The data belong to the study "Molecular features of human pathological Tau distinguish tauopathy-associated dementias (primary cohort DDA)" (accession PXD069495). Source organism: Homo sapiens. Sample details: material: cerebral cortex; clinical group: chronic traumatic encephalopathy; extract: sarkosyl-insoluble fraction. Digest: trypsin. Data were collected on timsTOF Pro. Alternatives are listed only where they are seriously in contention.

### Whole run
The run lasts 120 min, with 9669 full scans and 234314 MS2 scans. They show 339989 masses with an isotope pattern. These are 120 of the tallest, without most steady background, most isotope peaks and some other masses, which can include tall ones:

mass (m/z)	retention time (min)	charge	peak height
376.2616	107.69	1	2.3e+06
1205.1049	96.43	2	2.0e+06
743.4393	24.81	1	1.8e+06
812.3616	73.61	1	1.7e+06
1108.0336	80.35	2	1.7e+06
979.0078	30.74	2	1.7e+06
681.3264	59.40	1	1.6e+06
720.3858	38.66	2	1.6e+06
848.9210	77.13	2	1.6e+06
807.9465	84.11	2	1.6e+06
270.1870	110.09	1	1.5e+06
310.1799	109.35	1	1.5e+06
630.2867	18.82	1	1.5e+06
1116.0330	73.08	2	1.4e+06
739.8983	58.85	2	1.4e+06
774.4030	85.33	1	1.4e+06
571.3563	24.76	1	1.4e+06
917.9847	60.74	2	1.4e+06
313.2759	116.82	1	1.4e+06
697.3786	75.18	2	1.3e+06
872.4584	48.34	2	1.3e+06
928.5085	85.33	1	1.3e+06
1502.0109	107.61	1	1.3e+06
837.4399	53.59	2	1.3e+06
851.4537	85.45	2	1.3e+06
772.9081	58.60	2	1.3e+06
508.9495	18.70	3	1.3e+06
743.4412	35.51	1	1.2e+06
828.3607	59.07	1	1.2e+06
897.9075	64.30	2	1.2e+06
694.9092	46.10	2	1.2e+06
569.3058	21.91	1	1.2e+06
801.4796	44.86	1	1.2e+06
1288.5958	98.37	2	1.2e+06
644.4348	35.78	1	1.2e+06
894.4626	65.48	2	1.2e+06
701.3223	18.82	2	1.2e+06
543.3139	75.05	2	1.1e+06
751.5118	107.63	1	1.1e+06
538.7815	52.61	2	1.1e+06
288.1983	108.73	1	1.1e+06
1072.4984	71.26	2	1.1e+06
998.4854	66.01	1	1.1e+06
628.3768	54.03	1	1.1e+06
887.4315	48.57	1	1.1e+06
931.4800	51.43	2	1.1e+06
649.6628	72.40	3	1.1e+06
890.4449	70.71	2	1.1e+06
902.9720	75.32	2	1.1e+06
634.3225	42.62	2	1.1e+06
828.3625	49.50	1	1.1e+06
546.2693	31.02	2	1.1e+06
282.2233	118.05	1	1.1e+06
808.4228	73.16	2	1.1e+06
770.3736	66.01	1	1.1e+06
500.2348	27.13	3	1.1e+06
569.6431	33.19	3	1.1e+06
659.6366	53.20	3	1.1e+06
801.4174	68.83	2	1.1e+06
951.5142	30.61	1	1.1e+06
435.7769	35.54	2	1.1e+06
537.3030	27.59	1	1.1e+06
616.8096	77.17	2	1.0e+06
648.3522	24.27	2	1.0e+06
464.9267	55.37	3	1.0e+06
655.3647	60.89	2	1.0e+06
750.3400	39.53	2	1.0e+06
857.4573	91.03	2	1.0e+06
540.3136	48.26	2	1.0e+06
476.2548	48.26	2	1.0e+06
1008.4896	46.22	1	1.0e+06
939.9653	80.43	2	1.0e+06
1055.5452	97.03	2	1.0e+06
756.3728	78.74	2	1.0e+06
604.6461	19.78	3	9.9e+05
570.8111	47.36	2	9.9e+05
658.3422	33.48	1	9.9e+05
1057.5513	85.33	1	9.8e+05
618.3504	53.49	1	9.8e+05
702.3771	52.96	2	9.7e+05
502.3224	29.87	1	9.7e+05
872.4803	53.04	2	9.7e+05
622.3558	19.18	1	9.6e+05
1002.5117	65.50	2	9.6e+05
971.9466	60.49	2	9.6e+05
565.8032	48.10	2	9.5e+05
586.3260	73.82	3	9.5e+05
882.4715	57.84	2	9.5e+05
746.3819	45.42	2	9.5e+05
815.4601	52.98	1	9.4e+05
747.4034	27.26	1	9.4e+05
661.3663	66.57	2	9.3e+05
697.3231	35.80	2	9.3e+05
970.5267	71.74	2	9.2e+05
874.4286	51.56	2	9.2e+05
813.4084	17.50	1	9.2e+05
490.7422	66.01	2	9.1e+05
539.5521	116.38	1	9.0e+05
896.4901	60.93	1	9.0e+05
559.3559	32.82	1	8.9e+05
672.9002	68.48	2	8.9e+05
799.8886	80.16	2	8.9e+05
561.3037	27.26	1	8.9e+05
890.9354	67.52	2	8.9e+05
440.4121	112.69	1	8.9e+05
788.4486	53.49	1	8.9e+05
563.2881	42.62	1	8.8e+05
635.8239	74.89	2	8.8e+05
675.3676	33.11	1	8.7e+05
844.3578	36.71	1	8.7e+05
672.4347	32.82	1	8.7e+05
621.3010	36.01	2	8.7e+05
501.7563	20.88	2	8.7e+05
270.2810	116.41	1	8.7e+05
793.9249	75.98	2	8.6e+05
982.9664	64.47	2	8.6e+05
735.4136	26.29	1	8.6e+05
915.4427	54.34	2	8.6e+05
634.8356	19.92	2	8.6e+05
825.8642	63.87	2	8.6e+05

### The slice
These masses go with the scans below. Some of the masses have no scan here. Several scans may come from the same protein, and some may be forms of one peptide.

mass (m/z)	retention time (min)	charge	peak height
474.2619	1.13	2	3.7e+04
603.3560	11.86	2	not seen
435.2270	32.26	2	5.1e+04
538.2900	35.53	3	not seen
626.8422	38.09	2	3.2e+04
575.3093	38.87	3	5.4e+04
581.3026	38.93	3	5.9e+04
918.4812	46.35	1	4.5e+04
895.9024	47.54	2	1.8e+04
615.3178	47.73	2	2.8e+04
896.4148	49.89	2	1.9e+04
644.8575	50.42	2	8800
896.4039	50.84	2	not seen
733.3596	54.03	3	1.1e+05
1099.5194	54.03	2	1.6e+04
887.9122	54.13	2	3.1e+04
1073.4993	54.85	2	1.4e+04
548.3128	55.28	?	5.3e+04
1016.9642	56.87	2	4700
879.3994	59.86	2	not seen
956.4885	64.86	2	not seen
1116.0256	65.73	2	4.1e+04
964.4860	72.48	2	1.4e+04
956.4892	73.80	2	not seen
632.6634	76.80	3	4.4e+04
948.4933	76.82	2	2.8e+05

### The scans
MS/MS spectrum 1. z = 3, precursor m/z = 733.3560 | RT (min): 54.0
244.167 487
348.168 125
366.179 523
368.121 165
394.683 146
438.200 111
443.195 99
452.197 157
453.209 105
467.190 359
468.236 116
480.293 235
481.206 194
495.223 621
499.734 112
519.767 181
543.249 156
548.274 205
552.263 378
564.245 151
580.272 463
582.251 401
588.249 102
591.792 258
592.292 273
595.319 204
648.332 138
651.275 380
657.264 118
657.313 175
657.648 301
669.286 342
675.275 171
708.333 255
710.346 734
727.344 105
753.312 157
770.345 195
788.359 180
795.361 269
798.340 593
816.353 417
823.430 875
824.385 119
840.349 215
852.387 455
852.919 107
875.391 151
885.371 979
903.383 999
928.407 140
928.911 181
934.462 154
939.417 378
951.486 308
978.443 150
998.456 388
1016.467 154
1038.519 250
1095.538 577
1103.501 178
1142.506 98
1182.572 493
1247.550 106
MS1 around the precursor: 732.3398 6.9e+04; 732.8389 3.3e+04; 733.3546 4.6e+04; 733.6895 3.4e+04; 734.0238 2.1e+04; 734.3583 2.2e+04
Fragment assignments:
244.167 → y2 +PK
480.293 → y4 +HV
595.319 → y5 +D
710.346 → y6 +D
823.430 → y7 +I
951.486 → y8 +Q
1038.519 → y9 +S
519.767 → y9²⁺
1095.538 → y10 +G
548.274 → y10²⁺
1182.572 → y11 +S
591.792 → y11²⁺
648.332 → y12²⁺ +L
657.313 → y18³⁺
366.179 → b3 +DLH
495.223 → b4 +E
582.251 → b5 +S
669.286 → b6 +S
816.353 → b7 +F
903.383 → b8 +S
452.197 → b8²⁺
1016.467 → b9 +L
1103.501 → b10 +S
1247.550 → b12 +GS
928.407 → b17²⁺
934.462 → y8-NH3
348.168 → b3-H2O
564.245 → b5-H2O
651.275 → b6-H2O
798.340 → b7-H2O
885.371 → b8-H2O
443.195 → b8-H2O²⁺
998.456 → b9-H2O
499.734 → b9-H2O²⁺
543.249 → b10-H2O²⁺
1142.506 → b11-H2O
788.359 → a7
875.391 → a8
727.344 → precursor-H2O³⁺
368.121 → DDH internal
467.190 → DDHV internal
481.206 → IDDH internal
592.292 → y11²⁺ 13C
657.648 → y18³⁺ 13C
928.911 → b17²⁺ 13C
Plausible peptides:
1. DLHESSFSLSGSQIDDHVPK (very strong)
Protein: Dihydropyrimidinase-related protein 5 (DPYSL5, Q9BPU6)

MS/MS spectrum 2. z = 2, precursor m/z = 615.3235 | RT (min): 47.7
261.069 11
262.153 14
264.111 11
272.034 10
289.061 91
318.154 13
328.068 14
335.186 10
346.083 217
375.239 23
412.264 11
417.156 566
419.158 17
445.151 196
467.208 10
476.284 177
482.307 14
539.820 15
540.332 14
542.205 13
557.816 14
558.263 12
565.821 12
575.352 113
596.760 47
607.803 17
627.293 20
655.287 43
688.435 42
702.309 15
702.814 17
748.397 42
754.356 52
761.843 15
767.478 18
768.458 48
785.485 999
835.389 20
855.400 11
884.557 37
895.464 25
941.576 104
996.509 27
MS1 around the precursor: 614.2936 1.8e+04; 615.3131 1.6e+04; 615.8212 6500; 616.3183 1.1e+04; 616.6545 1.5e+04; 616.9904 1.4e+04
Fragment assignments:
262.153 → y2 +SR
375.239 → y3 +I
476.284 → y4 +T
575.352 → y5 +V
688.435 → y6 +L
785.485 → y7 +P
884.557 → y8 +V
941.576 → y9 +G
539.820 → y10²⁺ +H
289.061 → b2 +C(triox)H
346.083 → b3 +G
445.151 → b4 +V
542.205 → b5 +P
655.287 → b6 +L
754.356 → b7 +V
855.400 → b8 +T
767.478 → y7-H2O
768.458 → y7-NH3
328.068 → b3-H2O
261.069 → a2
417.156 → a4
627.293 → a6
Plausible peptides:
1. C(triox)HGVPLVTISR (strong)
Protein: Dihydropyrimidinase-related protein 5 (DPYSL5, Q9BPU6) (or a close relative)

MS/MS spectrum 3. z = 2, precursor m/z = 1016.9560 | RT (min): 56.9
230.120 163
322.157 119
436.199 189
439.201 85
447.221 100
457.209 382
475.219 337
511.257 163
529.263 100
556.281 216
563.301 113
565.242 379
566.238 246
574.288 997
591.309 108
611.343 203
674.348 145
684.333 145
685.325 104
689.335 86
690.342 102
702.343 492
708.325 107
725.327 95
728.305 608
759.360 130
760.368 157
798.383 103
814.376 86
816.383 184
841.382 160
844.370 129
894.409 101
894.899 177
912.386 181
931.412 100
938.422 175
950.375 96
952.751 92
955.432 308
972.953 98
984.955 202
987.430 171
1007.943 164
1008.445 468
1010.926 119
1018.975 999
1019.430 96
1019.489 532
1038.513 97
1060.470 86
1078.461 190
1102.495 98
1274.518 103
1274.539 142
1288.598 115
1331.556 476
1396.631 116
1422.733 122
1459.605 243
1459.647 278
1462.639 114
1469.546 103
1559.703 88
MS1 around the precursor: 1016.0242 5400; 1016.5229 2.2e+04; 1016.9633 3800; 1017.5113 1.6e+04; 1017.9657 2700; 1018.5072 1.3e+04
Fragment assignments:
322.157 → y2 +M(ox)R
436.199 → y3 +N
565.242 → y4 +E
728.305 → y5 +Y
841.382 → y6 +L
955.432 → y7 +N
1102.495 → y8 +F
1274.539 → y10 +GD
1331.556 → y11 +G
1459.647 → y12 +Q
894.409 → y15²⁺ +TQV
475.219 → b5
574.288 → b6 +V
702.343 → b7 +Q
759.360 → b8 +G
816.383 → b9 +G
931.412 → b10 +D
1078.461 → b11 +F
938.422 → y7-NH3
457.209 → b5-H2O
556.281 → b6-H2O
684.333 → b7-H2O
685.325 → b7-NH3
798.383 → b9-H2O
1060.470 → b11-H2O
1288.598 → b13-NH3
447.221 → a5
674.348 → a7
984.955 → precursor-CH4SO²⁺
1007.943 → precursor-H2O²⁺
1008.445 → precursor-NH3²⁺
Plausible peptides:
1. SASTQVQGGDFNLYENM(ox)R (very strong)
Protein: Dihydropyrimidinase-related protein 5 (DPYSL5, Q9BPU6)

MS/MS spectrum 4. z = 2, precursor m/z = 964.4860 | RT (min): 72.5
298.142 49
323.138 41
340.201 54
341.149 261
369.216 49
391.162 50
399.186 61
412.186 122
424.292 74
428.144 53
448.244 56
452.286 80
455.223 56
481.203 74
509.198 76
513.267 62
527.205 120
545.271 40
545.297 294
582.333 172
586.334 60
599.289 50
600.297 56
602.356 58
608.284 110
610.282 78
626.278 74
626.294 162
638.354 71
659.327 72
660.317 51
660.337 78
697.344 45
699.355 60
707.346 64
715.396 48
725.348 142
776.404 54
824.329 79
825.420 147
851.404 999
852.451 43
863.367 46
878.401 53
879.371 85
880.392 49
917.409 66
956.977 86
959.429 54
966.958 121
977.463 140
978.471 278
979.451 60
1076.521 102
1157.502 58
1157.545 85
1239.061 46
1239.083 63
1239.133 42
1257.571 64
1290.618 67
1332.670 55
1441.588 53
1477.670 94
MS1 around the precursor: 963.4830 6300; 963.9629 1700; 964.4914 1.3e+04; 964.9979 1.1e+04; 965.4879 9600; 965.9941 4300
Fragment assignments:
448.244 → y4
545.297 → y5 +P
660.317 → y6 +D
878.401 → y7 +W(diox)
977.463 → y8 +V
1076.521 → y9 +V
1290.618 → y11 +DV
851.404 → y16²⁺
452.286 → b5
638.354 → b7 +DA
852.451 → b9 +DV
424.292 → a5
298.142 → PEA internal
341.149 → PGAD internal
412.186 → PGADA internal
Plausible peptides:
1. IIPGADADVVVW(diox)DPEATK (strong)
Protein: Dihydropyrimidinase-related protein 5 (DPYSL5, Q9BPU6)

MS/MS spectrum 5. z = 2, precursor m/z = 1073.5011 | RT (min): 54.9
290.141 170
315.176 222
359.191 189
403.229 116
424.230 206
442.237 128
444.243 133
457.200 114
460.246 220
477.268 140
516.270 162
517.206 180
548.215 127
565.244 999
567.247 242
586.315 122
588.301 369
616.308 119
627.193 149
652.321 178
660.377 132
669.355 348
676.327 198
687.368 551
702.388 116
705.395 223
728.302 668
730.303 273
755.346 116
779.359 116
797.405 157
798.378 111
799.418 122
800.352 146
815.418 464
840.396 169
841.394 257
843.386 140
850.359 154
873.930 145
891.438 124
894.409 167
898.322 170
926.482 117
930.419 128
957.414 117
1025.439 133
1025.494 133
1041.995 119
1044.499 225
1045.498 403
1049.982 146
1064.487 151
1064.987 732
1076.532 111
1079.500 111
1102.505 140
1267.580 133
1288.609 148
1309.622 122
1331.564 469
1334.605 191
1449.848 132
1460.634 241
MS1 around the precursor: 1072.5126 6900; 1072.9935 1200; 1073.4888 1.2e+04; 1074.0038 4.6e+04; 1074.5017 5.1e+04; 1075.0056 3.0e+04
Relative to scan 3, this peptide measures about 113.09 Da heavier. Recurring here: that scan's y4, y5, y6, y8, y11 and y15²⁺. Moved by the same mass: scan 3's b5 to 588.301 (b6 here), b6 to 687.368 (b7 here), b7 to 815.418 (b8 here), b10 to 1044.499 (b11 here).
Fragment assignments:
565.244 → y4
728.302 → y5 +Y
841.394 → y6 +L
1102.505 → y8 +FN
1331.564 → y11 +GGD
730.303 → y12²⁺ +Q
894.409 → y15²⁺ +TQV
359.191 → b4
460.246 → b5 +T
588.301 → b6 +Q
687.368 → b7 +V
815.418 → b8 +Q
1044.499 → b11 +GGD
548.215 → y4-NH3
891.438 → y7-CH4SO
1267.580 → y11-CH4SO
442.237 → b5-H2O
669.355 → b7-H2O
797.405 → b8-H2O
1064.487 → precursor-H2O²⁺
1064.987 → precursor-NH3²⁺
Plausible peptides:
1. ISASTQVQGGDFNLYENM(ox)R (very strong)
Protein: Dihydropyrimidinase-related protein 5 (DPYSL5, Q9BPU6)

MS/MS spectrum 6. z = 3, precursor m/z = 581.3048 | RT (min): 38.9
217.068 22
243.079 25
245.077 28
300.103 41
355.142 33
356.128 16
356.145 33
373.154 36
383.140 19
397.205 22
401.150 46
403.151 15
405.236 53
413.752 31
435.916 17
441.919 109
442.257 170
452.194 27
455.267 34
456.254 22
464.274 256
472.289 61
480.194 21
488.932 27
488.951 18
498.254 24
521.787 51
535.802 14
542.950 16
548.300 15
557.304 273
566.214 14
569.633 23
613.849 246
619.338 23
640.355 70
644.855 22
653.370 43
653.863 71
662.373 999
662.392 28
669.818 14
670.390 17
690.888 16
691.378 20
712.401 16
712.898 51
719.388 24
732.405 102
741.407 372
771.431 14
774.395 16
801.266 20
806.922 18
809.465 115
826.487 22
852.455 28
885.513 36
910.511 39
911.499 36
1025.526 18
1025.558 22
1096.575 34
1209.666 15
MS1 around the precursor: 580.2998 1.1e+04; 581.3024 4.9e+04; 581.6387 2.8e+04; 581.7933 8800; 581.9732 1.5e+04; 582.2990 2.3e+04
Fragment assignments:
472.289 → y4
826.487 → y7 +PTR
413.752 → y7²⁺
464.274 → y8²⁺ +T
521.787 → y9²⁺ +D
557.304 → y10²⁺ +A
613.849 → y11²⁺ +L
662.373 → y12²⁺ +P
712.898 → y13²⁺ +T
741.407 → y14²⁺ +G
806.922 → y15²⁺ +M
455.267 → y4-NH3
809.465 → y7-NH3
405.236 → y7-NH3²⁺
910.511 → y8-NH3
1096.575 → y10-NH3
548.300 → y10-H2O²⁺
1209.666 → y11-NH3
653.370 → y12-H2O²⁺
653.863 → y12-NH3²⁺
732.405 → y14-H2O²⁺
243.079 → b2-H2O
300.103 → b3-H2O
401.150 → b4-H2O
456.254 → TPTR internal
498.254 → PLADT internal
Plausible peptides:
1. EMGTPLADTPTRPVTR (very strong)
Protein: Dihydropyrimidinase-related protein 5 (DPYSL5, Q9BPU6)

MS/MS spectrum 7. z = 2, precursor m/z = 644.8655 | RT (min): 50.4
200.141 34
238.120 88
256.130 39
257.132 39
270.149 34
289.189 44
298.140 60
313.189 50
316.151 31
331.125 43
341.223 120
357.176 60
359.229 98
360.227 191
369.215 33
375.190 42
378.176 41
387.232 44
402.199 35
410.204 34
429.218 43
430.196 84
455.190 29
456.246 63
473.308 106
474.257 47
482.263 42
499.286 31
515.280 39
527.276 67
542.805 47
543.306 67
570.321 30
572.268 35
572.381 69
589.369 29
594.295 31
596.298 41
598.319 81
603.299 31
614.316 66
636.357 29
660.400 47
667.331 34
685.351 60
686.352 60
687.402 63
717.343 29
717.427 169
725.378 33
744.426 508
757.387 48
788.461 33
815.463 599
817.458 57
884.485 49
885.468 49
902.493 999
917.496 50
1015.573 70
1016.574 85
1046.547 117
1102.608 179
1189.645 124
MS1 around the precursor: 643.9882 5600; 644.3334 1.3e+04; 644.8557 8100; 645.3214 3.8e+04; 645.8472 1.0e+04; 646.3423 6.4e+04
Fragment assignments:
289.189 → y3 +AAK
360.227 → y4 +A
473.308 → y5 +I
572.381 → y6 +V
687.402 → y7 +D
744.426 → y8 +G
815.463 → y9 +A
902.493 → y10 +S
1015.573 → y11 +I
1102.608 → y12 +S
1189.645 → y13 +S
474.257 → b5
717.343 → b8 +AGD
200.141 → y2-H2O
884.485 → y10-H2O
885.468 → y10-NH3
499.286 → y11-H2O²⁺
542.805 → y12-H2O²⁺
543.306 → y12-NH3²⁺
256.130 → b3-H2O
369.215 → b4-H2O
456.246 → b5-H2O
527.276 → b6-H2O
636.357 → precursor-NH3²⁺
331.125 → SAGD internal
375.190 → SSIS internal
1016.574 → y11 13C
Plausible peptides:
1. VSSISAGDVIAAAK (very strong)
Protein: Dihydropyrimidinase-related protein 5 (DPYSL5, Q9BPU6)

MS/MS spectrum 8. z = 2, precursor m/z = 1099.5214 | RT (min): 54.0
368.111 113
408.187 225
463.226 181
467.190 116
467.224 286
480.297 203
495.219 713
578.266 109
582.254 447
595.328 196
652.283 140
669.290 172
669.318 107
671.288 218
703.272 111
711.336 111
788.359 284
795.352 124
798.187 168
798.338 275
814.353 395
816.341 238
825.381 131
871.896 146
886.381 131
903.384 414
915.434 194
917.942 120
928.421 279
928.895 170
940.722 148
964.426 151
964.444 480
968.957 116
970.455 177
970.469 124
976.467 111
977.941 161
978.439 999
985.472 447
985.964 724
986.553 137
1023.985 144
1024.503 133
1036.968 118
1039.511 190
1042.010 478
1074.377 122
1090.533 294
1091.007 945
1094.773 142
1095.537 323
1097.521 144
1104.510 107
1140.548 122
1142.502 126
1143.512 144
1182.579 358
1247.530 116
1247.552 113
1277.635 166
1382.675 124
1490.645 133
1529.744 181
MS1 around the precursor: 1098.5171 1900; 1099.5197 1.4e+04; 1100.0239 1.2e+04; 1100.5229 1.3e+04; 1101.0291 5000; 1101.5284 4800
The same neutral mass as scan 1, in a different charge state and at about the same time. Recurring here: that scan's b7, b8, b12, b17²⁺, y4, y5, y10 and y11.
Fragment assignments:
480.297 → y4
595.328 → y5 +D
1095.537 → y10
1182.579 → y11 +S
1382.675 → y13 +SL
1529.744 → y14 +F
985.472 → y18²⁺
1042.010 → y19²⁺ +L
495.219 → b4
582.254 → b5 +S
669.290 → b6 +S
816.341 → b7 +F
903.384 → b8 +S
1247.552 → b12
928.421 → b17²⁺
977.941 → b18²⁺ +V
1277.635 → y12-H2O
976.467 → y18-H2O²⁺
798.338 → b7-H2O
1142.502 → b11-H2O
467.224 → a4
788.359 → a7
1090.533 → precursor-H2O²⁺
1091.007 → precursor-NH3²⁺
467.190 → DDHV internal
1143.512 → b11-H2O 13C
Plausible peptides:
1. DLHESSFSLSGSQIDDHVPK (very strong)
Protein: Dihydropyrimidinase-related protein 5 (DPYSL5, Q9BPU6)

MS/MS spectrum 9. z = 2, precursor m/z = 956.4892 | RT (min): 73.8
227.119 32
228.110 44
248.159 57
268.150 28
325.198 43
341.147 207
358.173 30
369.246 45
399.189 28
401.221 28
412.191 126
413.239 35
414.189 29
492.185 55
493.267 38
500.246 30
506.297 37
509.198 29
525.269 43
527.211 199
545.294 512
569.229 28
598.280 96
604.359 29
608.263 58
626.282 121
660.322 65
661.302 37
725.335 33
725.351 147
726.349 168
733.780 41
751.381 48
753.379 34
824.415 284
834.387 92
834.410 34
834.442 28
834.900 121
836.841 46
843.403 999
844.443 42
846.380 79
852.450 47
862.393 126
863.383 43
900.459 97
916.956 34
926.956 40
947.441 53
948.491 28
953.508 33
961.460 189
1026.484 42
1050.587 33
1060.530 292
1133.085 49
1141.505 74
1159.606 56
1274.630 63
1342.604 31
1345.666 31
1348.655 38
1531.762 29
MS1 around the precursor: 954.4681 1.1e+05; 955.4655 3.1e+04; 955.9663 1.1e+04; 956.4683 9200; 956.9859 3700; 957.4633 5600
Compared with scan 4, the neutral mass is about 15.99 Da lighter. Recurring here: that scan's b9, y5 and y6. Moved by the same mass, divided by the ion's charge: scan 4's y7 to 862.393, y8 to 961.460, y9 to 1060.530, y11 to 1274.630, y16²⁺ to 843.403.
Fragment assignments:
248.159 → y2 +TK
545.294 → y5 +PEA
660.322 → y6 +D
862.393 → y7 +W(ox)
961.460 → y8 +V
1060.530 → y9 +V
1159.606 → y10 +V
1274.630 → y11 +D
1345.666 → y12 +A
843.403 → y16²⁺
753.379 → b8
852.450 → b9 +V
1050.587 → b11 +VV
834.410 → y16-H2O²⁺
834.900 → y16-NH3²⁺
834.442 → b9-H2O
341.147 → PGAD internal
399.189 → PEAT internal
401.221 → VVW(ox) internal
413.239 → DVVV internal
527.211 → PGADAD internal
Plausible peptides:
1. IIPGADADVVVW(ox)DPEATK (strong)
Protein: Dihydropyrimidinase-related protein 5 (DPYSL5, Q9BPU6)

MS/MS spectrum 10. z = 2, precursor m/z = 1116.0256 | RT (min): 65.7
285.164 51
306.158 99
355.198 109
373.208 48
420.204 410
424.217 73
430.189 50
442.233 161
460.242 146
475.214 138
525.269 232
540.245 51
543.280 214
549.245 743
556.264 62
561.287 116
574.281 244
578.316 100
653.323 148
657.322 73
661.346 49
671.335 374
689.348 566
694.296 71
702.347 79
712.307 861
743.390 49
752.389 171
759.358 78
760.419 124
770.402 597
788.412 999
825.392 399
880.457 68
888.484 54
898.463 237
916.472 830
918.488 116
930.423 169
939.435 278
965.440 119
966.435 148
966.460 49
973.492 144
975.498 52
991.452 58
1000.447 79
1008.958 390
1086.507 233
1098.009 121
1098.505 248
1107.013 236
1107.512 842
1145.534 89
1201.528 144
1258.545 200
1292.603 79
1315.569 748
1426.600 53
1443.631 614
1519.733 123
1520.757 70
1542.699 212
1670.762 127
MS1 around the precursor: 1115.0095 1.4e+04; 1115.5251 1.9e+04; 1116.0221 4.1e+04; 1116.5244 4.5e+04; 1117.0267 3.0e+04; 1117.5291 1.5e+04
Fragment assignments:
306.158 → y2 +MR
420.204 → y3 +N
549.245 → y4 +E
712.307 → y5 +Y
825.392 → y6 +L
939.435 → y7 +N
1086.507 → y8 +F
1201.528 → y9 +D
1258.545 → y10 +G
1315.569 → y11 +G
1443.631 → y12 +Q
1542.699 → y13 +V
1670.762 → y14 +Q
965.440 → y17²⁺ +AST
1008.958 → y18²⁺ +S
373.208 → b4
460.242 → b5 +S
561.287 → b6 +T
689.348 → b7 +Q
788.412 → b8 +V
916.472 → b9 +Q
973.492 → b10 +G
1145.534 → b12 +GD
1292.603 → b13 +F
1519.733 → b15 +NL
694.296 → y5-H2O
1426.600 → y12-NH3
1000.447 → y18-NH3²⁺
355.198 → b4-H2O
442.233 → b5-H2O
543.280 → b6-H2O
671.335 → b7-H2O
770.402 → b8-H2O
898.463 → b9-H2O
661.346 → a7
760.419 → a8
1107.013 → precursor-H2O²⁺
1107.512 → precursor-NH3²⁺
Plausible peptides:
1. TISASTQVQGGDFNLYENMR (very strong)
Protein: Dihydropyrimidinase-related protein 5 (DPYSL5, Q9BPU6)

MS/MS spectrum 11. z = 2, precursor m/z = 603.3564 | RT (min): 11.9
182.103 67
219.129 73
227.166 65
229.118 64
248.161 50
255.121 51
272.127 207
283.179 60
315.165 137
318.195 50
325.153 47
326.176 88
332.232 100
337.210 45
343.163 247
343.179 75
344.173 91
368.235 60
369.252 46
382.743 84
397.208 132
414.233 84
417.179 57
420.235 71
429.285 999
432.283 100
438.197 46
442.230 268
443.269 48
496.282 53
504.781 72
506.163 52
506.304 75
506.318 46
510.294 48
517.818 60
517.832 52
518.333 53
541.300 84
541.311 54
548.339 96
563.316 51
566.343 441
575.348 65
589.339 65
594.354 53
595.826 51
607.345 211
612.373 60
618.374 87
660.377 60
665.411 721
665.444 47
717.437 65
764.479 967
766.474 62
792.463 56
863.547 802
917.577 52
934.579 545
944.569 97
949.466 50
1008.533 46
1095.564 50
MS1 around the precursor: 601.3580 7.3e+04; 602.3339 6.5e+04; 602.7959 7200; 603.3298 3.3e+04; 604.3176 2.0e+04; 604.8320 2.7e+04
Fragment assignments:
332.232 → y3 +GKK
429.285 → y4 +P
566.343 → y5 +H
665.411 → y6 +V
764.479 → y7 +V
382.743 → y7²⁺
863.547 → y8 +V
432.283 → y8²⁺
934.579 → y9 +A
272.127 → b3 +GDV
343.163 → b4 +A
442.230 → b5 +V
541.300 → b6 +V
325.153 → b4-H2O
315.165 → a4
414.233 → a5
594.354 → precursor-H2O²⁺
283.179 → PGK internal
369.252 → VAVV internal
420.235 → HPGK internal
Plausible peptides:
1. GDVAVVVHPGKK (very strong)
Protein: Dihydropyrimidinase-related protein 5 (DPYSL5, Q9BPU6)

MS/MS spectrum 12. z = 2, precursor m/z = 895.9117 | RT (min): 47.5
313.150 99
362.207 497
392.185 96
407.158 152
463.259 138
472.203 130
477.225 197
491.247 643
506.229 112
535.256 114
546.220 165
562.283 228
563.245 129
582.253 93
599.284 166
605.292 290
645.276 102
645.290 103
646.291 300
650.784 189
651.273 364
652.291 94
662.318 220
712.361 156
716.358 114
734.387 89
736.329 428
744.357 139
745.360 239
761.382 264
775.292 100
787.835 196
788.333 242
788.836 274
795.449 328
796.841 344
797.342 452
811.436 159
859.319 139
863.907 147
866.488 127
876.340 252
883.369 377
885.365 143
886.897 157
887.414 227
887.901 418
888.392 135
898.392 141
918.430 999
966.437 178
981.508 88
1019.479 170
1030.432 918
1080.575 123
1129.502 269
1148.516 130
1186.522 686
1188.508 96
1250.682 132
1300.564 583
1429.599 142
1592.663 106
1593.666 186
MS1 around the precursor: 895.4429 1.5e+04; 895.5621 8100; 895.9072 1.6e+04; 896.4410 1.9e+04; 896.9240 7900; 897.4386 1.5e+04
Fragment assignments:
562.283 → y6
736.329 → y7 +C(pam)
883.369 → y8 +M(ox)
1030.432 → y9 +F
1129.502 → y10 +V
1186.522 → y11 +G
650.784 → y12²⁺ +N
1592.663 → y14 +YE
796.841 → y14²⁺
362.207 → b3 +VVY
491.247 → b4 +E
605.292 → b5 +N
662.318 → b6 +G
761.382 → b7 +V
1300.564 → b11
1429.599 → b12 +E
966.437 → y9-CH4SO
787.835 → y14-H2O²⁺
788.333 → y14-NH3²⁺
645.290 → b6-NH3
744.357 → b7-NH3
863.907 → precursor-CH4SO²⁺
886.897 → precursor-H2O²⁺
407.158 → YEN internal
788.836 → y14-NH3²⁺ 13C
797.342 → y14²⁺ 13C
1593.666 → y14 13C
Plausible peptides:
1. VVYENGVFM(ox)C(pam)AEGTGK (very strong)
Protein: Dihydropyrimidinase-related protein 5 (DPYSL5, Q9BPU6)

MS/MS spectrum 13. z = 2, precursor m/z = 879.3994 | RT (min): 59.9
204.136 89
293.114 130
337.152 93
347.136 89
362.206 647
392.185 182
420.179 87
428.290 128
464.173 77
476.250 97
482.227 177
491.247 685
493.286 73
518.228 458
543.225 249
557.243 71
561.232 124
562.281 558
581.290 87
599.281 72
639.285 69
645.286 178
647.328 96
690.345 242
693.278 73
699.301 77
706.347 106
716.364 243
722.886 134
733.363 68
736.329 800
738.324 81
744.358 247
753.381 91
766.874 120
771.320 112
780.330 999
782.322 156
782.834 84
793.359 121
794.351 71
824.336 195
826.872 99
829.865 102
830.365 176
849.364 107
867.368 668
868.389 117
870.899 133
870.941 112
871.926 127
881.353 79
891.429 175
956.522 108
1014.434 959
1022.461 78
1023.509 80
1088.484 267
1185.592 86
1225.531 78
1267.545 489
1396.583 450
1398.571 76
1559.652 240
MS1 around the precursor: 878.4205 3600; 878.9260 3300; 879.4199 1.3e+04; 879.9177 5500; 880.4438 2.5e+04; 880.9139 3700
Relative to scan 12, the neutral mass is about 33.02 Da lighter. Recurring here: scan 12's b3, b4, y6 and y7. Shifted by that mass, divided by the ion's charge: that scan's b11 to 1267.545, b12 to 1396.583, y14 to 1559.652, y14²⁺ to 780.330.
Fragment assignments:
204.136 → y2 +GK
562.281 → y6
736.329 → y7 +C(pam)
867.368 → y8 +M
1014.434 → y9 +F
1559.652 → y14
780.330 → y14²⁺
829.865 → y15²⁺ +V
362.206 → b3 +VVY
491.247 → b4 +E
645.286 → b6 +N(-nh3)G
744.358 → b7 +V
891.429 → b8 +F
1022.461 → b9 +M
1267.545 → b11 +C(pam)A
1396.583 → b12 +E
849.364 → y8-H2O
771.320 → y14-H2O²⁺
716.364 → a7
293.114 → YE internal
830.365 → y15²⁺ 13C
Plausible peptides:
1. VVYEN(-nh3)GVFMC(pam)AEGTGK (moderate)
Protein: Dihydropyrimidinase-related protein 5 (DPYSL5, Q9BPU6), if the peptide is right

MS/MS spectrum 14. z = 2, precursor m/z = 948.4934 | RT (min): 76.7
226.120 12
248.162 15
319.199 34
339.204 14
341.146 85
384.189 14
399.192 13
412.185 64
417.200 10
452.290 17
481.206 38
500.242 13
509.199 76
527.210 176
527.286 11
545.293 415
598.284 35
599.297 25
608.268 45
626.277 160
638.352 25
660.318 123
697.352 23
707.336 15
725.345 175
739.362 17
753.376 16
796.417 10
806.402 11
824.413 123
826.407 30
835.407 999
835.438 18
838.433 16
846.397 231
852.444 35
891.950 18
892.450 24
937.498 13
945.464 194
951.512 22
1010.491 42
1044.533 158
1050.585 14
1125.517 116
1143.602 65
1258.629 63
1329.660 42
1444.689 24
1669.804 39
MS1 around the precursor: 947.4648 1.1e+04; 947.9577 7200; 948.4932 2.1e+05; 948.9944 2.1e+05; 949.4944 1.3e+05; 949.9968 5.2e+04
Relative to scan 9, the neutral mass is about 15.99 Da lighter. Shared peaks include that scan's b8, b9, b11, y2, y5 and y6. Moved by the same mass: scan 9's y7 to 846.397, y8 to 945.464, y9 to 1044.533, y10 to 1143.602, y11 to 1258.629.
Fragment assignments:
248.162 → y2 +TK
319.199 → y3 +A
545.293 → y5 +PE
660.318 → y6 +D
846.397 → y7 +W
945.464 → y8 +V
1044.533 → y9 +V
1143.602 → y10 +V
1258.629 → y11 +D
1329.660 → y12 +A
1444.689 → y13 +D
1669.804 → y16 +PGA
835.407 → y16²⁺
891.950 → y17²⁺ +I
452.290 → b5
638.352 → b7 +DA
753.376 → b8 +D
852.444 → b9 +V
951.512 → b10 +V
1050.585 → b11 +V
527.286 → y5-H2O
826.407 → y16-H2O²⁺
226.120 → PGA internal
339.204 → IPGA internal
341.146 → PGAD internal
412.185 → PGADA internal
527.210 → PGADAD internal
892.450 → y17²⁺ 13C
Plausible peptides:
1. IIPGADADVVVWDPEATK (very strong)
Protein: Dihydropyrimidinase-related protein 5 (DPYSL5, Q9BPU6)

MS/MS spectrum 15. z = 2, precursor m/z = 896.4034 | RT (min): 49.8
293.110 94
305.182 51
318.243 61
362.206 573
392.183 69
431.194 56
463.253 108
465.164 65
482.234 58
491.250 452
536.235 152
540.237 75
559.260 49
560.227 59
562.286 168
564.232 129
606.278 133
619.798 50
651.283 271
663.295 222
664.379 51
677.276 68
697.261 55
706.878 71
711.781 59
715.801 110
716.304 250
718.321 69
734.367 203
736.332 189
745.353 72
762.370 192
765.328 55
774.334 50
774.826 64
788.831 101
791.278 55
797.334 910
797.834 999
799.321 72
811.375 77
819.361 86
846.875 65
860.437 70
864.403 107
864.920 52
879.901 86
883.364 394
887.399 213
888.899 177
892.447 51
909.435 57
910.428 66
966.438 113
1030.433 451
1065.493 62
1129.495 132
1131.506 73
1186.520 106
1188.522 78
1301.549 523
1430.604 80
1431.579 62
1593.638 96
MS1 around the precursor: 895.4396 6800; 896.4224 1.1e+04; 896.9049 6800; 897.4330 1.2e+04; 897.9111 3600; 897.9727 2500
Compared with scan 12, the neutral mass is about 0.98 Da heavier. Recurring here: scan 12's b3, b4, y6, y7, y8, y9, y10 and y11. Moved by the same mass: that scan's b5 to 606.278, b6 to 663.295, b7 to 762.370, b11 to 1301.549, b12 to 1430.604.
Fragment assignments:
305.182 → y3 +TGK
562.286 → y6 +AEG
736.332 → y7 +C(pam)
883.364 → y8 +M(ox)
1030.433 → y9 +F
1129.495 → y10 +V
1186.520 → y11 +G
651.283 → y12²⁺ +N(deam)
715.801 → y13²⁺ +E
1593.638 → y14 +Y
797.334 → y14²⁺
846.875 → y15²⁺ +V
362.206 → b3 +VVY
491.250 → b4 +E
606.278 → b5 +N(deam)
663.295 → b6 +G
762.370 → b7 +V
909.435 → b8 +F
1301.549 → b11 +M(ox)C(pam)A
1430.604 → b12 +E
718.321 → y7-H2O
966.438 → y9-CH4SO
765.328 → y14-CH4SO²⁺
788.831 → y14-NH3²⁺
745.353 → b7-NH3
463.253 → a4
864.403 → precursor-CH4SO²⁺
887.399 → precursor-H2O²⁺
392.183 → VYE internal
465.164 → YEN(deam)G internal
797.834 → y14²⁺ 13C
Plausible peptides:
1. VVYEN(deam)GVFM(ox)C(pam)AEGTGK (very strong)
Protein: Dihydropyrimidinase-related protein 5 (DPYSL5, Q9BPU6)

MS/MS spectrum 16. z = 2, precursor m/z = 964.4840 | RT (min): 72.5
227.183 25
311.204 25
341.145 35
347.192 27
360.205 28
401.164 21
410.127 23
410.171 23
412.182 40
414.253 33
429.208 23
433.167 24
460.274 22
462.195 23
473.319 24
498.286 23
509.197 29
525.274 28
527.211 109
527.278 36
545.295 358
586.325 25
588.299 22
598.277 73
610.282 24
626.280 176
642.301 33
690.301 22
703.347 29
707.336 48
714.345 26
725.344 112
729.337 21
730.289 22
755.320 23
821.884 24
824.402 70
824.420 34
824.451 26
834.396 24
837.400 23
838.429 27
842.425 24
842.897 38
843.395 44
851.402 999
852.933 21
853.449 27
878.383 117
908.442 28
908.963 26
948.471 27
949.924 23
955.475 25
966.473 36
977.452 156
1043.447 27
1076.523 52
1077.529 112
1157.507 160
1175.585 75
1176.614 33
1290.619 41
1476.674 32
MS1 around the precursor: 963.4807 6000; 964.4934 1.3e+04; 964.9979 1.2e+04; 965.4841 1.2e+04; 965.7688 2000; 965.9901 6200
Fragment assignments:
545.295 → y5
878.383 → y7 +W(diox)D
977.452 → y8 +V
1076.523 → y9 +V
1175.585 → y10 +V
588.299 → y10²⁺
1290.619 → y11 +D
1476.674 → y13 +DA
851.402 → y16²⁺ +PGA
527.278 → y5-H2O
642.301 → y6-H2O
842.897 → y16-NH3²⁺
955.475 → precursor-H2O²⁺
341.145 → PGAD internal
401.164 → DADV internal
412.182 → PGADA internal
433.167 → VW(diox)D internal
527.211 → PGADAD internal
843.395 → y16-NH3²⁺ 13C
Plausible peptides:
1. IIPGADADVVVW(diox)DPEATK (weak)
Protein: Dihydropyrimidinase-related protein 5 (DPYSL5, Q9BPU6), if the peptide is right

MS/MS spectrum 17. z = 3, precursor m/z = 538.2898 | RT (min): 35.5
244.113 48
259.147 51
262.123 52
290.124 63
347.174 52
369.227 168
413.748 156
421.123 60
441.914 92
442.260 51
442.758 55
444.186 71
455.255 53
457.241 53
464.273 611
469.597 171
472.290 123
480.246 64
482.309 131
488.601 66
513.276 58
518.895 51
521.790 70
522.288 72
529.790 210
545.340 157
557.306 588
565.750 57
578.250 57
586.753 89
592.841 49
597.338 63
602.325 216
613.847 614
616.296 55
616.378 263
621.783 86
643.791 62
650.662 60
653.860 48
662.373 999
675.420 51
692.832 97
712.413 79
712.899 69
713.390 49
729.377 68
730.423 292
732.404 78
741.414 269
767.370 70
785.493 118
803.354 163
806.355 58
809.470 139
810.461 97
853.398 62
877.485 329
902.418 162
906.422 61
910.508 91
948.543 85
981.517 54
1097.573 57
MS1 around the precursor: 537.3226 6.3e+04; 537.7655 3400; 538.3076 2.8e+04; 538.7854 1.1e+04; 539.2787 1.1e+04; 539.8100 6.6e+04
Relative to scan 6, the neutral mass is about 129.05 Da lighter. Recurring here: that scan's y7²⁺, y8²⁺, y9²⁺, y10²⁺, y11²⁺, y12²⁺, y13²⁺ and y14²⁺.
Fragment assignments:
472.290 → y4
413.748 → y7²⁺ +PTR
464.273 → y8²⁺ +T
521.790 → y9²⁺ +D
557.306 → y10²⁺ +A
613.847 → y11²⁺ +L
662.373 → y12²⁺ +P
712.899 → y13²⁺ +T
741.414 → y14²⁺ +G
712.413 → y6-NH3
809.470 → y7-NH3
910.508 → y8-NH3
513.276 → y9-NH3²⁺
653.860 → y12-NH3²⁺
732.404 → y14-H2O²⁺
262.123 → a3
522.288 → y9²⁺ 13C
Plausible peptides:
1. MGTPLADTPTRPVTR (very strong)
Protein: Dihydropyrimidinase-related protein 5 (DPYSL5, Q9BPU6)

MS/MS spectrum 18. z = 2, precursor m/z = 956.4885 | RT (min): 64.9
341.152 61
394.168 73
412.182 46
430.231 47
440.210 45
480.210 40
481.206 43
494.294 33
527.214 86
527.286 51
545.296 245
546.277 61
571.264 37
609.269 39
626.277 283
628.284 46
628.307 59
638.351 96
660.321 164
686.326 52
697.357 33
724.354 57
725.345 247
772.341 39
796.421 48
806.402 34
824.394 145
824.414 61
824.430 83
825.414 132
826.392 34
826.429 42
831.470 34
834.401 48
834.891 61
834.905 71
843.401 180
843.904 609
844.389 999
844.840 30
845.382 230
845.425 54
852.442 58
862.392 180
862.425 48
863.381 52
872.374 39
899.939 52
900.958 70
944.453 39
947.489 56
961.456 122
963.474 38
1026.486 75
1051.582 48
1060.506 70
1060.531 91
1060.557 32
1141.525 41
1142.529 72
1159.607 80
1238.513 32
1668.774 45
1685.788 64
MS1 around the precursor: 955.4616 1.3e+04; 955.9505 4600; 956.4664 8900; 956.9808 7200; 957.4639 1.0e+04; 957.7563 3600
Same precursor as scan 9, but 9 min earlier. Recurring here: that scan's b9, y5, y6, y7, y8, y9, y10 and y16²⁺.
Fragment assignments:
545.296 → y5
660.321 → y6 +D
862.392 → y7 +W(ox)
961.456 → y8 +V
1060.531 → y9 +V
1159.607 → y10 +V
1685.788 → y16
843.401 → y16²⁺
899.939 → y17²⁺ +I
638.351 → b7
852.442 → b9 +DV
430.231 → y4-H2O
527.286 → y5-H2O
844.389 → y7-H2O
845.382 → y7-NH3
944.453 → y8-NH3
1668.774 → y16-NH3
834.401 → y16-H2O²⁺
834.891 → y16-NH3²⁺
947.489 → precursor-H2O²⁺
412.182 → PGADA internal
834.905 → y16-H2O²⁺ 13C
Plausible peptides:
1. IIPGADADVVVW(ox)DPEATK (strong)
Protein: Dihydropyrimidinase-related protein 5 (DPYSL5, Q9BPU6)

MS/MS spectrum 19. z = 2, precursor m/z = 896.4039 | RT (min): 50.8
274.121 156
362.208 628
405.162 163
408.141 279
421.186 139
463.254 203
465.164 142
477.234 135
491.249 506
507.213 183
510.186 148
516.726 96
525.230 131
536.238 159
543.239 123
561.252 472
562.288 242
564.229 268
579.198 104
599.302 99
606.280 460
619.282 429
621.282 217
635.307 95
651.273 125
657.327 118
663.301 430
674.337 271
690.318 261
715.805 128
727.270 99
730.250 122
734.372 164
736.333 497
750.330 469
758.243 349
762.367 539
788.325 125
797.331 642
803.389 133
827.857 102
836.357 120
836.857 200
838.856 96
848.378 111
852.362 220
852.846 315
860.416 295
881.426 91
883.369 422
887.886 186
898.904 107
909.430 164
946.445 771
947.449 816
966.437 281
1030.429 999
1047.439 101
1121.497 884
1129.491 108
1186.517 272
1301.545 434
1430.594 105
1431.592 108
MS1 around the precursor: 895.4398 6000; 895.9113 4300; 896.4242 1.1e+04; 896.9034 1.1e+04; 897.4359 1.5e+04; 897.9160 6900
Same precursor as scan 15. The peaks in common include that scan's y7, y8, y9, y10, y11, y12²⁺, y13²⁺ and y14²⁺.
Fragment assignments:
562.288 → y6
736.333 → y7 +C(pam)
883.369 → y8 +M(ox)
1030.429 → y9 +F
1129.491 → y10 +V
1186.517 → y11 +G
651.273 → y12²⁺ +N(deam)
715.805 → y13²⁺ +E
797.331 → y14²⁺ +Y
362.208 → b3 +VVY
491.249 → b4 +E
606.280 → b5 +N(deam)
663.301 → b6 +G
762.367 → b7 +V
909.430 → b8 +F
1301.545 → b11 +M(ox)C(pam)A
1430.594 → b12 +E
966.437 → y9-CH4SO
507.213 → y9-NH3²⁺
619.282 → y12-CH4SO²⁺
788.325 → y14-H2O²⁺
463.254 → a4
635.307 → a6
734.372 → a7
887.886 → precursor-NH3²⁺
408.141 → YEN(deam) internal
465.164 → YEN(deam)G internal
1431.592 → b12 13C
Plausible peptides:
1. VVYEN(deam)GVFM(ox)C(pam)AEGTGK (very strong)
Protein: Dihydropyrimidinase-related protein 5 (DPYSL5, Q9BPU6)

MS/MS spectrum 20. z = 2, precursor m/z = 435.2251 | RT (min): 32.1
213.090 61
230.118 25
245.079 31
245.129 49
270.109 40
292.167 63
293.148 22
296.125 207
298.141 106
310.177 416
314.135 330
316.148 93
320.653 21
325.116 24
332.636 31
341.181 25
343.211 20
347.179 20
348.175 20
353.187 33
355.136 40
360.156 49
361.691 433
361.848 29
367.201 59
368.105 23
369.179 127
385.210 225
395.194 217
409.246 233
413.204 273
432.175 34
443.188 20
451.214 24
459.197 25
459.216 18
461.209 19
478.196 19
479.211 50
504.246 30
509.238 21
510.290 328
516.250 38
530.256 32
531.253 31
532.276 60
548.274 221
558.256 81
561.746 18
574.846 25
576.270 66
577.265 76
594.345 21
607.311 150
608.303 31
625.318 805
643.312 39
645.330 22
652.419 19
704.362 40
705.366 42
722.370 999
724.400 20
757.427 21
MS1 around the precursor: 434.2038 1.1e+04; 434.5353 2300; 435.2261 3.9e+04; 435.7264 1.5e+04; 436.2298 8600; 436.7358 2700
Fragment assignments:
310.177 → y2 +YK
409.246 → y3 +V
510.290 → y4 +T
625.318 → y5 +D
722.370 → y6 +P
361.691 → y6²⁺
245.129 → b2 +FP
360.156 → b3 +D
461.209 → b4 +T
292.167 → y2-H2O
293.148 → y2-NH3
607.311 → y5-H2O
608.303 → y5-NH3
704.362 → y6-H2O
443.188 → b4-H2O
213.090 → PD internal
296.125 → PDT-H2O internal
298.141 → DTV-H2O internal
314.135 → PDT internal
316.148 → DTV internal
413.204 → PDTV internal
576.270 → PDTVY internal
Plausible peptides:
1. FPDTVYK (very strong)
Protein: Dihydropyrimidinase-related protein 5 (DPYSL5, Q9BPU6)

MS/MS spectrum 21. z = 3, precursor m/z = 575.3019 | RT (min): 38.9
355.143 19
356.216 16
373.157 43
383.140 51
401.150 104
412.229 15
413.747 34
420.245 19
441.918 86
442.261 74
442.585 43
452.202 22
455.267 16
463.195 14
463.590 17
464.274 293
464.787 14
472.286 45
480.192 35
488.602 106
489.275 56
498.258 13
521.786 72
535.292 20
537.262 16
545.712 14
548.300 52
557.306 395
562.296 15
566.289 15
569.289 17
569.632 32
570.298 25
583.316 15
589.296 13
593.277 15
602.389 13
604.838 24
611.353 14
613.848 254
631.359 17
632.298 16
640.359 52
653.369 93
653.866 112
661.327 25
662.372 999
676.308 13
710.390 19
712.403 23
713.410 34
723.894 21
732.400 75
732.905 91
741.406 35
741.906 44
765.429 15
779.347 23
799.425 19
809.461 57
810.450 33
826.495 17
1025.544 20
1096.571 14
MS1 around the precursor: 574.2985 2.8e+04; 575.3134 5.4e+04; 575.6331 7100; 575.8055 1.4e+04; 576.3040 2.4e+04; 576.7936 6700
Compared with scan 6, the neutral mass is about 18.01 Da lighter. The peaks in common include that scan's y7, y7²⁺, y8²⁺, y9²⁺, y10²⁺, y11²⁺, y12²⁺ and y14²⁺.
Fragment assignments:
472.286 → y4
826.495 → y7 +PTR
413.747 → y7²⁺
464.274 → y8²⁺ +T
521.786 → y9²⁺ +D
557.306 → y10²⁺ +A
613.848 → y11²⁺ +L
662.372 → y12²⁺ +P
741.406 → y14²⁺ +GT
401.150 → b4
455.267 → y4-NH3
712.403 → y6-NH3
356.216 → y6-H2O²⁺
809.461 → y7-NH3
1025.544 → y9-NH3
1096.571 → y10-NH3
548.300 → y10-H2O²⁺
604.838 → y11-H2O²⁺
653.369 → y12-H2O²⁺
653.866 → y12-NH3²⁺
732.400 → y14-H2O²⁺
732.905 → y14-NH3²⁺
383.140 → b4-H2O
480.192 → b5-H2O
593.277 → b6-H2O
779.347 → b8-H2O
373.157 → a4
569.289 → precursor-H2O³⁺
569.632 → precursor-NH3³⁺
498.258 → PLADT internal
741.906 → y14²⁺ 13C
Plausible peptides:
1. (pyro)-EMGTPLADTPTRPVTR (moderate)
Protein: Dihydropyrimidinase-related protein 5 (DPYSL5, Q9BPU6), if the peptide is right

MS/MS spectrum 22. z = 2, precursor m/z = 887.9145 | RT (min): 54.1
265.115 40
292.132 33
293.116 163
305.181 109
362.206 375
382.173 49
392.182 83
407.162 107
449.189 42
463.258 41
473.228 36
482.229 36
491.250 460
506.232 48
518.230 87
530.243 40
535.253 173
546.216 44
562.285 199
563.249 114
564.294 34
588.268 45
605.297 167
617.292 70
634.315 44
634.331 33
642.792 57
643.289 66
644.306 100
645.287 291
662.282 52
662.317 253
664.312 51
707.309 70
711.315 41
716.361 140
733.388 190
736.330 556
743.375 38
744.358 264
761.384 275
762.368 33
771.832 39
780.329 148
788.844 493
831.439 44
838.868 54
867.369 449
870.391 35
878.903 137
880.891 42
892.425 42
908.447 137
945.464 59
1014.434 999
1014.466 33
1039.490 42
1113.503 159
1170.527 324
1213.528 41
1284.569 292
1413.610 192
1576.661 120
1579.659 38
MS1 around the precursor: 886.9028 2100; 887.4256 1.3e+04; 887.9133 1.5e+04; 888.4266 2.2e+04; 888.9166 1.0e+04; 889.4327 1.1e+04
Against scan 12, this peptide measures about 15.99 Da lighter. Shared peaks include scan 12's b3, b4, b5, b6, b7, y6 and y7. Moved by the same mass: scan 12's b11 to 1284.569, b12 to 1413.610, y8 to 867.369, y9 to 1014.434, y10 to 1113.503.
Fragment assignments:
305.181 → y3 +TGK
562.285 → y6 +AEG
736.330 → y7 +C(pam)
867.369 → y8 +M
1014.434 → y9 +F
1113.503 → y10 +V
1170.527 → y11 +G
642.792 → y12²⁺ +N
707.309 → y13²⁺ +E
1576.661 → y14 +Y
788.844 → y14²⁺
362.206 → b3 +VVY
491.250 → b4 +E
605.297 → b5 +N
662.317 → b6 +G
761.384 → b7 +V
908.447 → b8 +F
1039.490 → b9 +M
1213.528 → b10 +C(pam)
1284.569 → b11 +A
1413.610 → b12 +E
473.228 → y5-H2O
780.329 → y14-NH3²⁺
588.268 → b5-NH3
644.306 → b6-H2O
645.287 → b6-NH3
743.375 → b7-H2O
744.358 → b7-NH3
634.315 → a6
733.388 → a7
878.903 → precursor-H2O²⁺
392.182 → VYE internal
643.289 → y12²⁺ 13C
Plausible peptides:
1. VVYENGVFMC(pam)AEGTGK (very strong)
Protein: Dihydropyrimidinase-related protein 5 (DPYSL5, Q9BPU6)

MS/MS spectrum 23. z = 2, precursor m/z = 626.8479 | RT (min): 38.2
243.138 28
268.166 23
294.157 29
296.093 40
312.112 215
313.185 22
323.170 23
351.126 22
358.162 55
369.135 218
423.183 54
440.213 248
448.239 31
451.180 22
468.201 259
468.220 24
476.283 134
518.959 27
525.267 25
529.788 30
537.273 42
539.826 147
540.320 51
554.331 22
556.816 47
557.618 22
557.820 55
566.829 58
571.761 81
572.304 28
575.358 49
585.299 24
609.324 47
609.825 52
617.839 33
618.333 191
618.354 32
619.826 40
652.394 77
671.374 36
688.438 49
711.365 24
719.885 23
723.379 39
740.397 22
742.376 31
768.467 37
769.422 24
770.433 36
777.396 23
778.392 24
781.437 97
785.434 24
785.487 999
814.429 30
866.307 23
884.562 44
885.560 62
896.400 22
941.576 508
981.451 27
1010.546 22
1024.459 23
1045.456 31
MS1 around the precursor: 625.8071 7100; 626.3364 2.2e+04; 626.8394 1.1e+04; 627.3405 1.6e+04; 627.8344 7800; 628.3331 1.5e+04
Against scan 2, the neutral mass is about 23.05 Da heavier. Shared peaks include that scan's y4, y5, y6, y7, y8, y9 and y10²⁺. Shifted by that mass: scan 2's b2 to 312.112, b3 to 369.135, b4 to 468.201, b7 to 777.396.
Fragment assignments:
476.283 → y4
575.358 → y5 +V
688.438 → y6 +L
785.487 → y7 +P
884.562 → y8 +V
941.576 → y9 +G
539.826 → y10²⁺ +H
312.112 → b2 +C(pam)H
369.135 → b3 +G
468.201 → b4 +V
777.396 → b7 +PLV
768.467 → y7-NH3
351.126 → b3-H2O
617.839 → precursor-H2O²⁺
618.333 → precursor-NH3²⁺
294.157 → HGV internal
Plausible peptides:
1. C(pam)HGVPLVTISR (very strong)
Protein: Dihydropyrimidinase-related protein 5 (DPYSL5, Q9BPU6) (or a close relative)

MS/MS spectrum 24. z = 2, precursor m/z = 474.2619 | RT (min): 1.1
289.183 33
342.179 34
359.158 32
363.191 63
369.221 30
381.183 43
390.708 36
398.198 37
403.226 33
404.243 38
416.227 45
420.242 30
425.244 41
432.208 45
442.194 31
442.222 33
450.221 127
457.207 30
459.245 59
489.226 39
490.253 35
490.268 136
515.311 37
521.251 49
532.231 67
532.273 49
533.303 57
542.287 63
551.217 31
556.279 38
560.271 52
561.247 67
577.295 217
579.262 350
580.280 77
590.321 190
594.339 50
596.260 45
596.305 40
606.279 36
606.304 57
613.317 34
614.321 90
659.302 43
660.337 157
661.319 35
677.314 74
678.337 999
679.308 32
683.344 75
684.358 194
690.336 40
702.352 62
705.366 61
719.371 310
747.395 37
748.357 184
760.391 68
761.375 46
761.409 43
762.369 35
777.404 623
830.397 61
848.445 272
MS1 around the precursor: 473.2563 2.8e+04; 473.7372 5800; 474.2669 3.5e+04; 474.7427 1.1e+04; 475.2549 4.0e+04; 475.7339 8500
Fragment assignments:
289.183 → y3 +AAK
403.226 → y4 +N
490.268 → y5 +S
577.295 → y6 +S
678.337 → y7 +T
777.404 → y8 +V
848.445 → y9 +A
560.271 → y6-NH3
660.337 → y7-H2O
661.319 → y7-NH3
760.391 → y8-NH3
Plausible peptides:
1. VAVTSSNAAK (very strong)
Protein: Dihydropyrimidinase-related protein 5 (DPYSL5, Q9BPU6)

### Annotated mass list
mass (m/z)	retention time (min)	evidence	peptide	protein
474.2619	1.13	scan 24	VAVTSSNAAK	DPYSL5
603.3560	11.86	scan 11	GDVAVVVHPGKK	DPYSL5
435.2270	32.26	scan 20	FPDTVYK	DPYSL5
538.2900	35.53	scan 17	MGTPLADTPTRPVTR	DPYSL5
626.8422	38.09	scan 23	C(pam)HGVPLVTISR	DPYSL5 (or a close relative)
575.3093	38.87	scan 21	(pyro)-EMGTPLADTPTRPVTR (uncertain)	DPYSL5, if the peptide is right
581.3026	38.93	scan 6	EMGTPLADTPTRPVTR	DPYSL5
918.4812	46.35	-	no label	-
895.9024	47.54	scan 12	VVYENGVFM(ox)C(pam)AEGTGK	DPYSL5
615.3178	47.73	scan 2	C(triox)HGVPLVTISR	DPYSL5 (or a close relative)
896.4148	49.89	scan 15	VVYEN(deam)GVFM(ox)C(pam)AEGTGK	DPYSL5
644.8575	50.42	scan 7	VSSISAGDVIAAAK	DPYSL5
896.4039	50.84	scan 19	VVYEN(deam)GVFM(ox)C(pam)AEGTGK	DPYSL5
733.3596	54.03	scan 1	DLHESSFSLSGSQIDDHVPK	DPYSL5
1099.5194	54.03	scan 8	DLHESSFSLSGSQIDDHVPK	DPYSL5
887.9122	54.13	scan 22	VVYENGVFMC(pam)AEGTGK	DPYSL5
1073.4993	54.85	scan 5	ISASTQVQGGDFNLYENM(ox)R	DPYSL5
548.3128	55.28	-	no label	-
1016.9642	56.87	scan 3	SASTQVQGGDFNLYENM(ox)R	DPYSL5
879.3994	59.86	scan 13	VVYEN(-nh3)GVFMC(pam)AEGTGK (uncertain)	DPYSL5, if the peptide is right
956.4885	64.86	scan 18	IIPGADADVVVW(ox)DPEATK	DPYSL5
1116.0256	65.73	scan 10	TISASTQVQGGDFNLYENMR	DPYSL5
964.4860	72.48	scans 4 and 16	IIPGADADVVVW(diox)DPEATK	DPYSL5
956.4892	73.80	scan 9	IIPGADADVVVW(ox)DPEATK	DPYSL5
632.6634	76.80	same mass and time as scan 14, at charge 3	IIPGADADVVVWDPEATK	DPYSL5
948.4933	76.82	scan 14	IIPGADADVVVWDPEATK	DPYSL5

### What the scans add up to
- Scans 1, 2, 3, 4, 5, 6, 7, 8, 9, 10, 11, 12, 14, 15, 17, 18, 19, 20, 22, 23 and 24: 13 peptides of Dihydropyrimidinase-related protein 5 (DPYSL5, Q9BPU6). These scans cover residues 248-261, 374-383, 394-442, 445-460, 467-473, 494-521 and 527-546 of its 564 residues. 1 of the peptides could also come from a close relative. Scans 13, 16 and 21 may belong here too.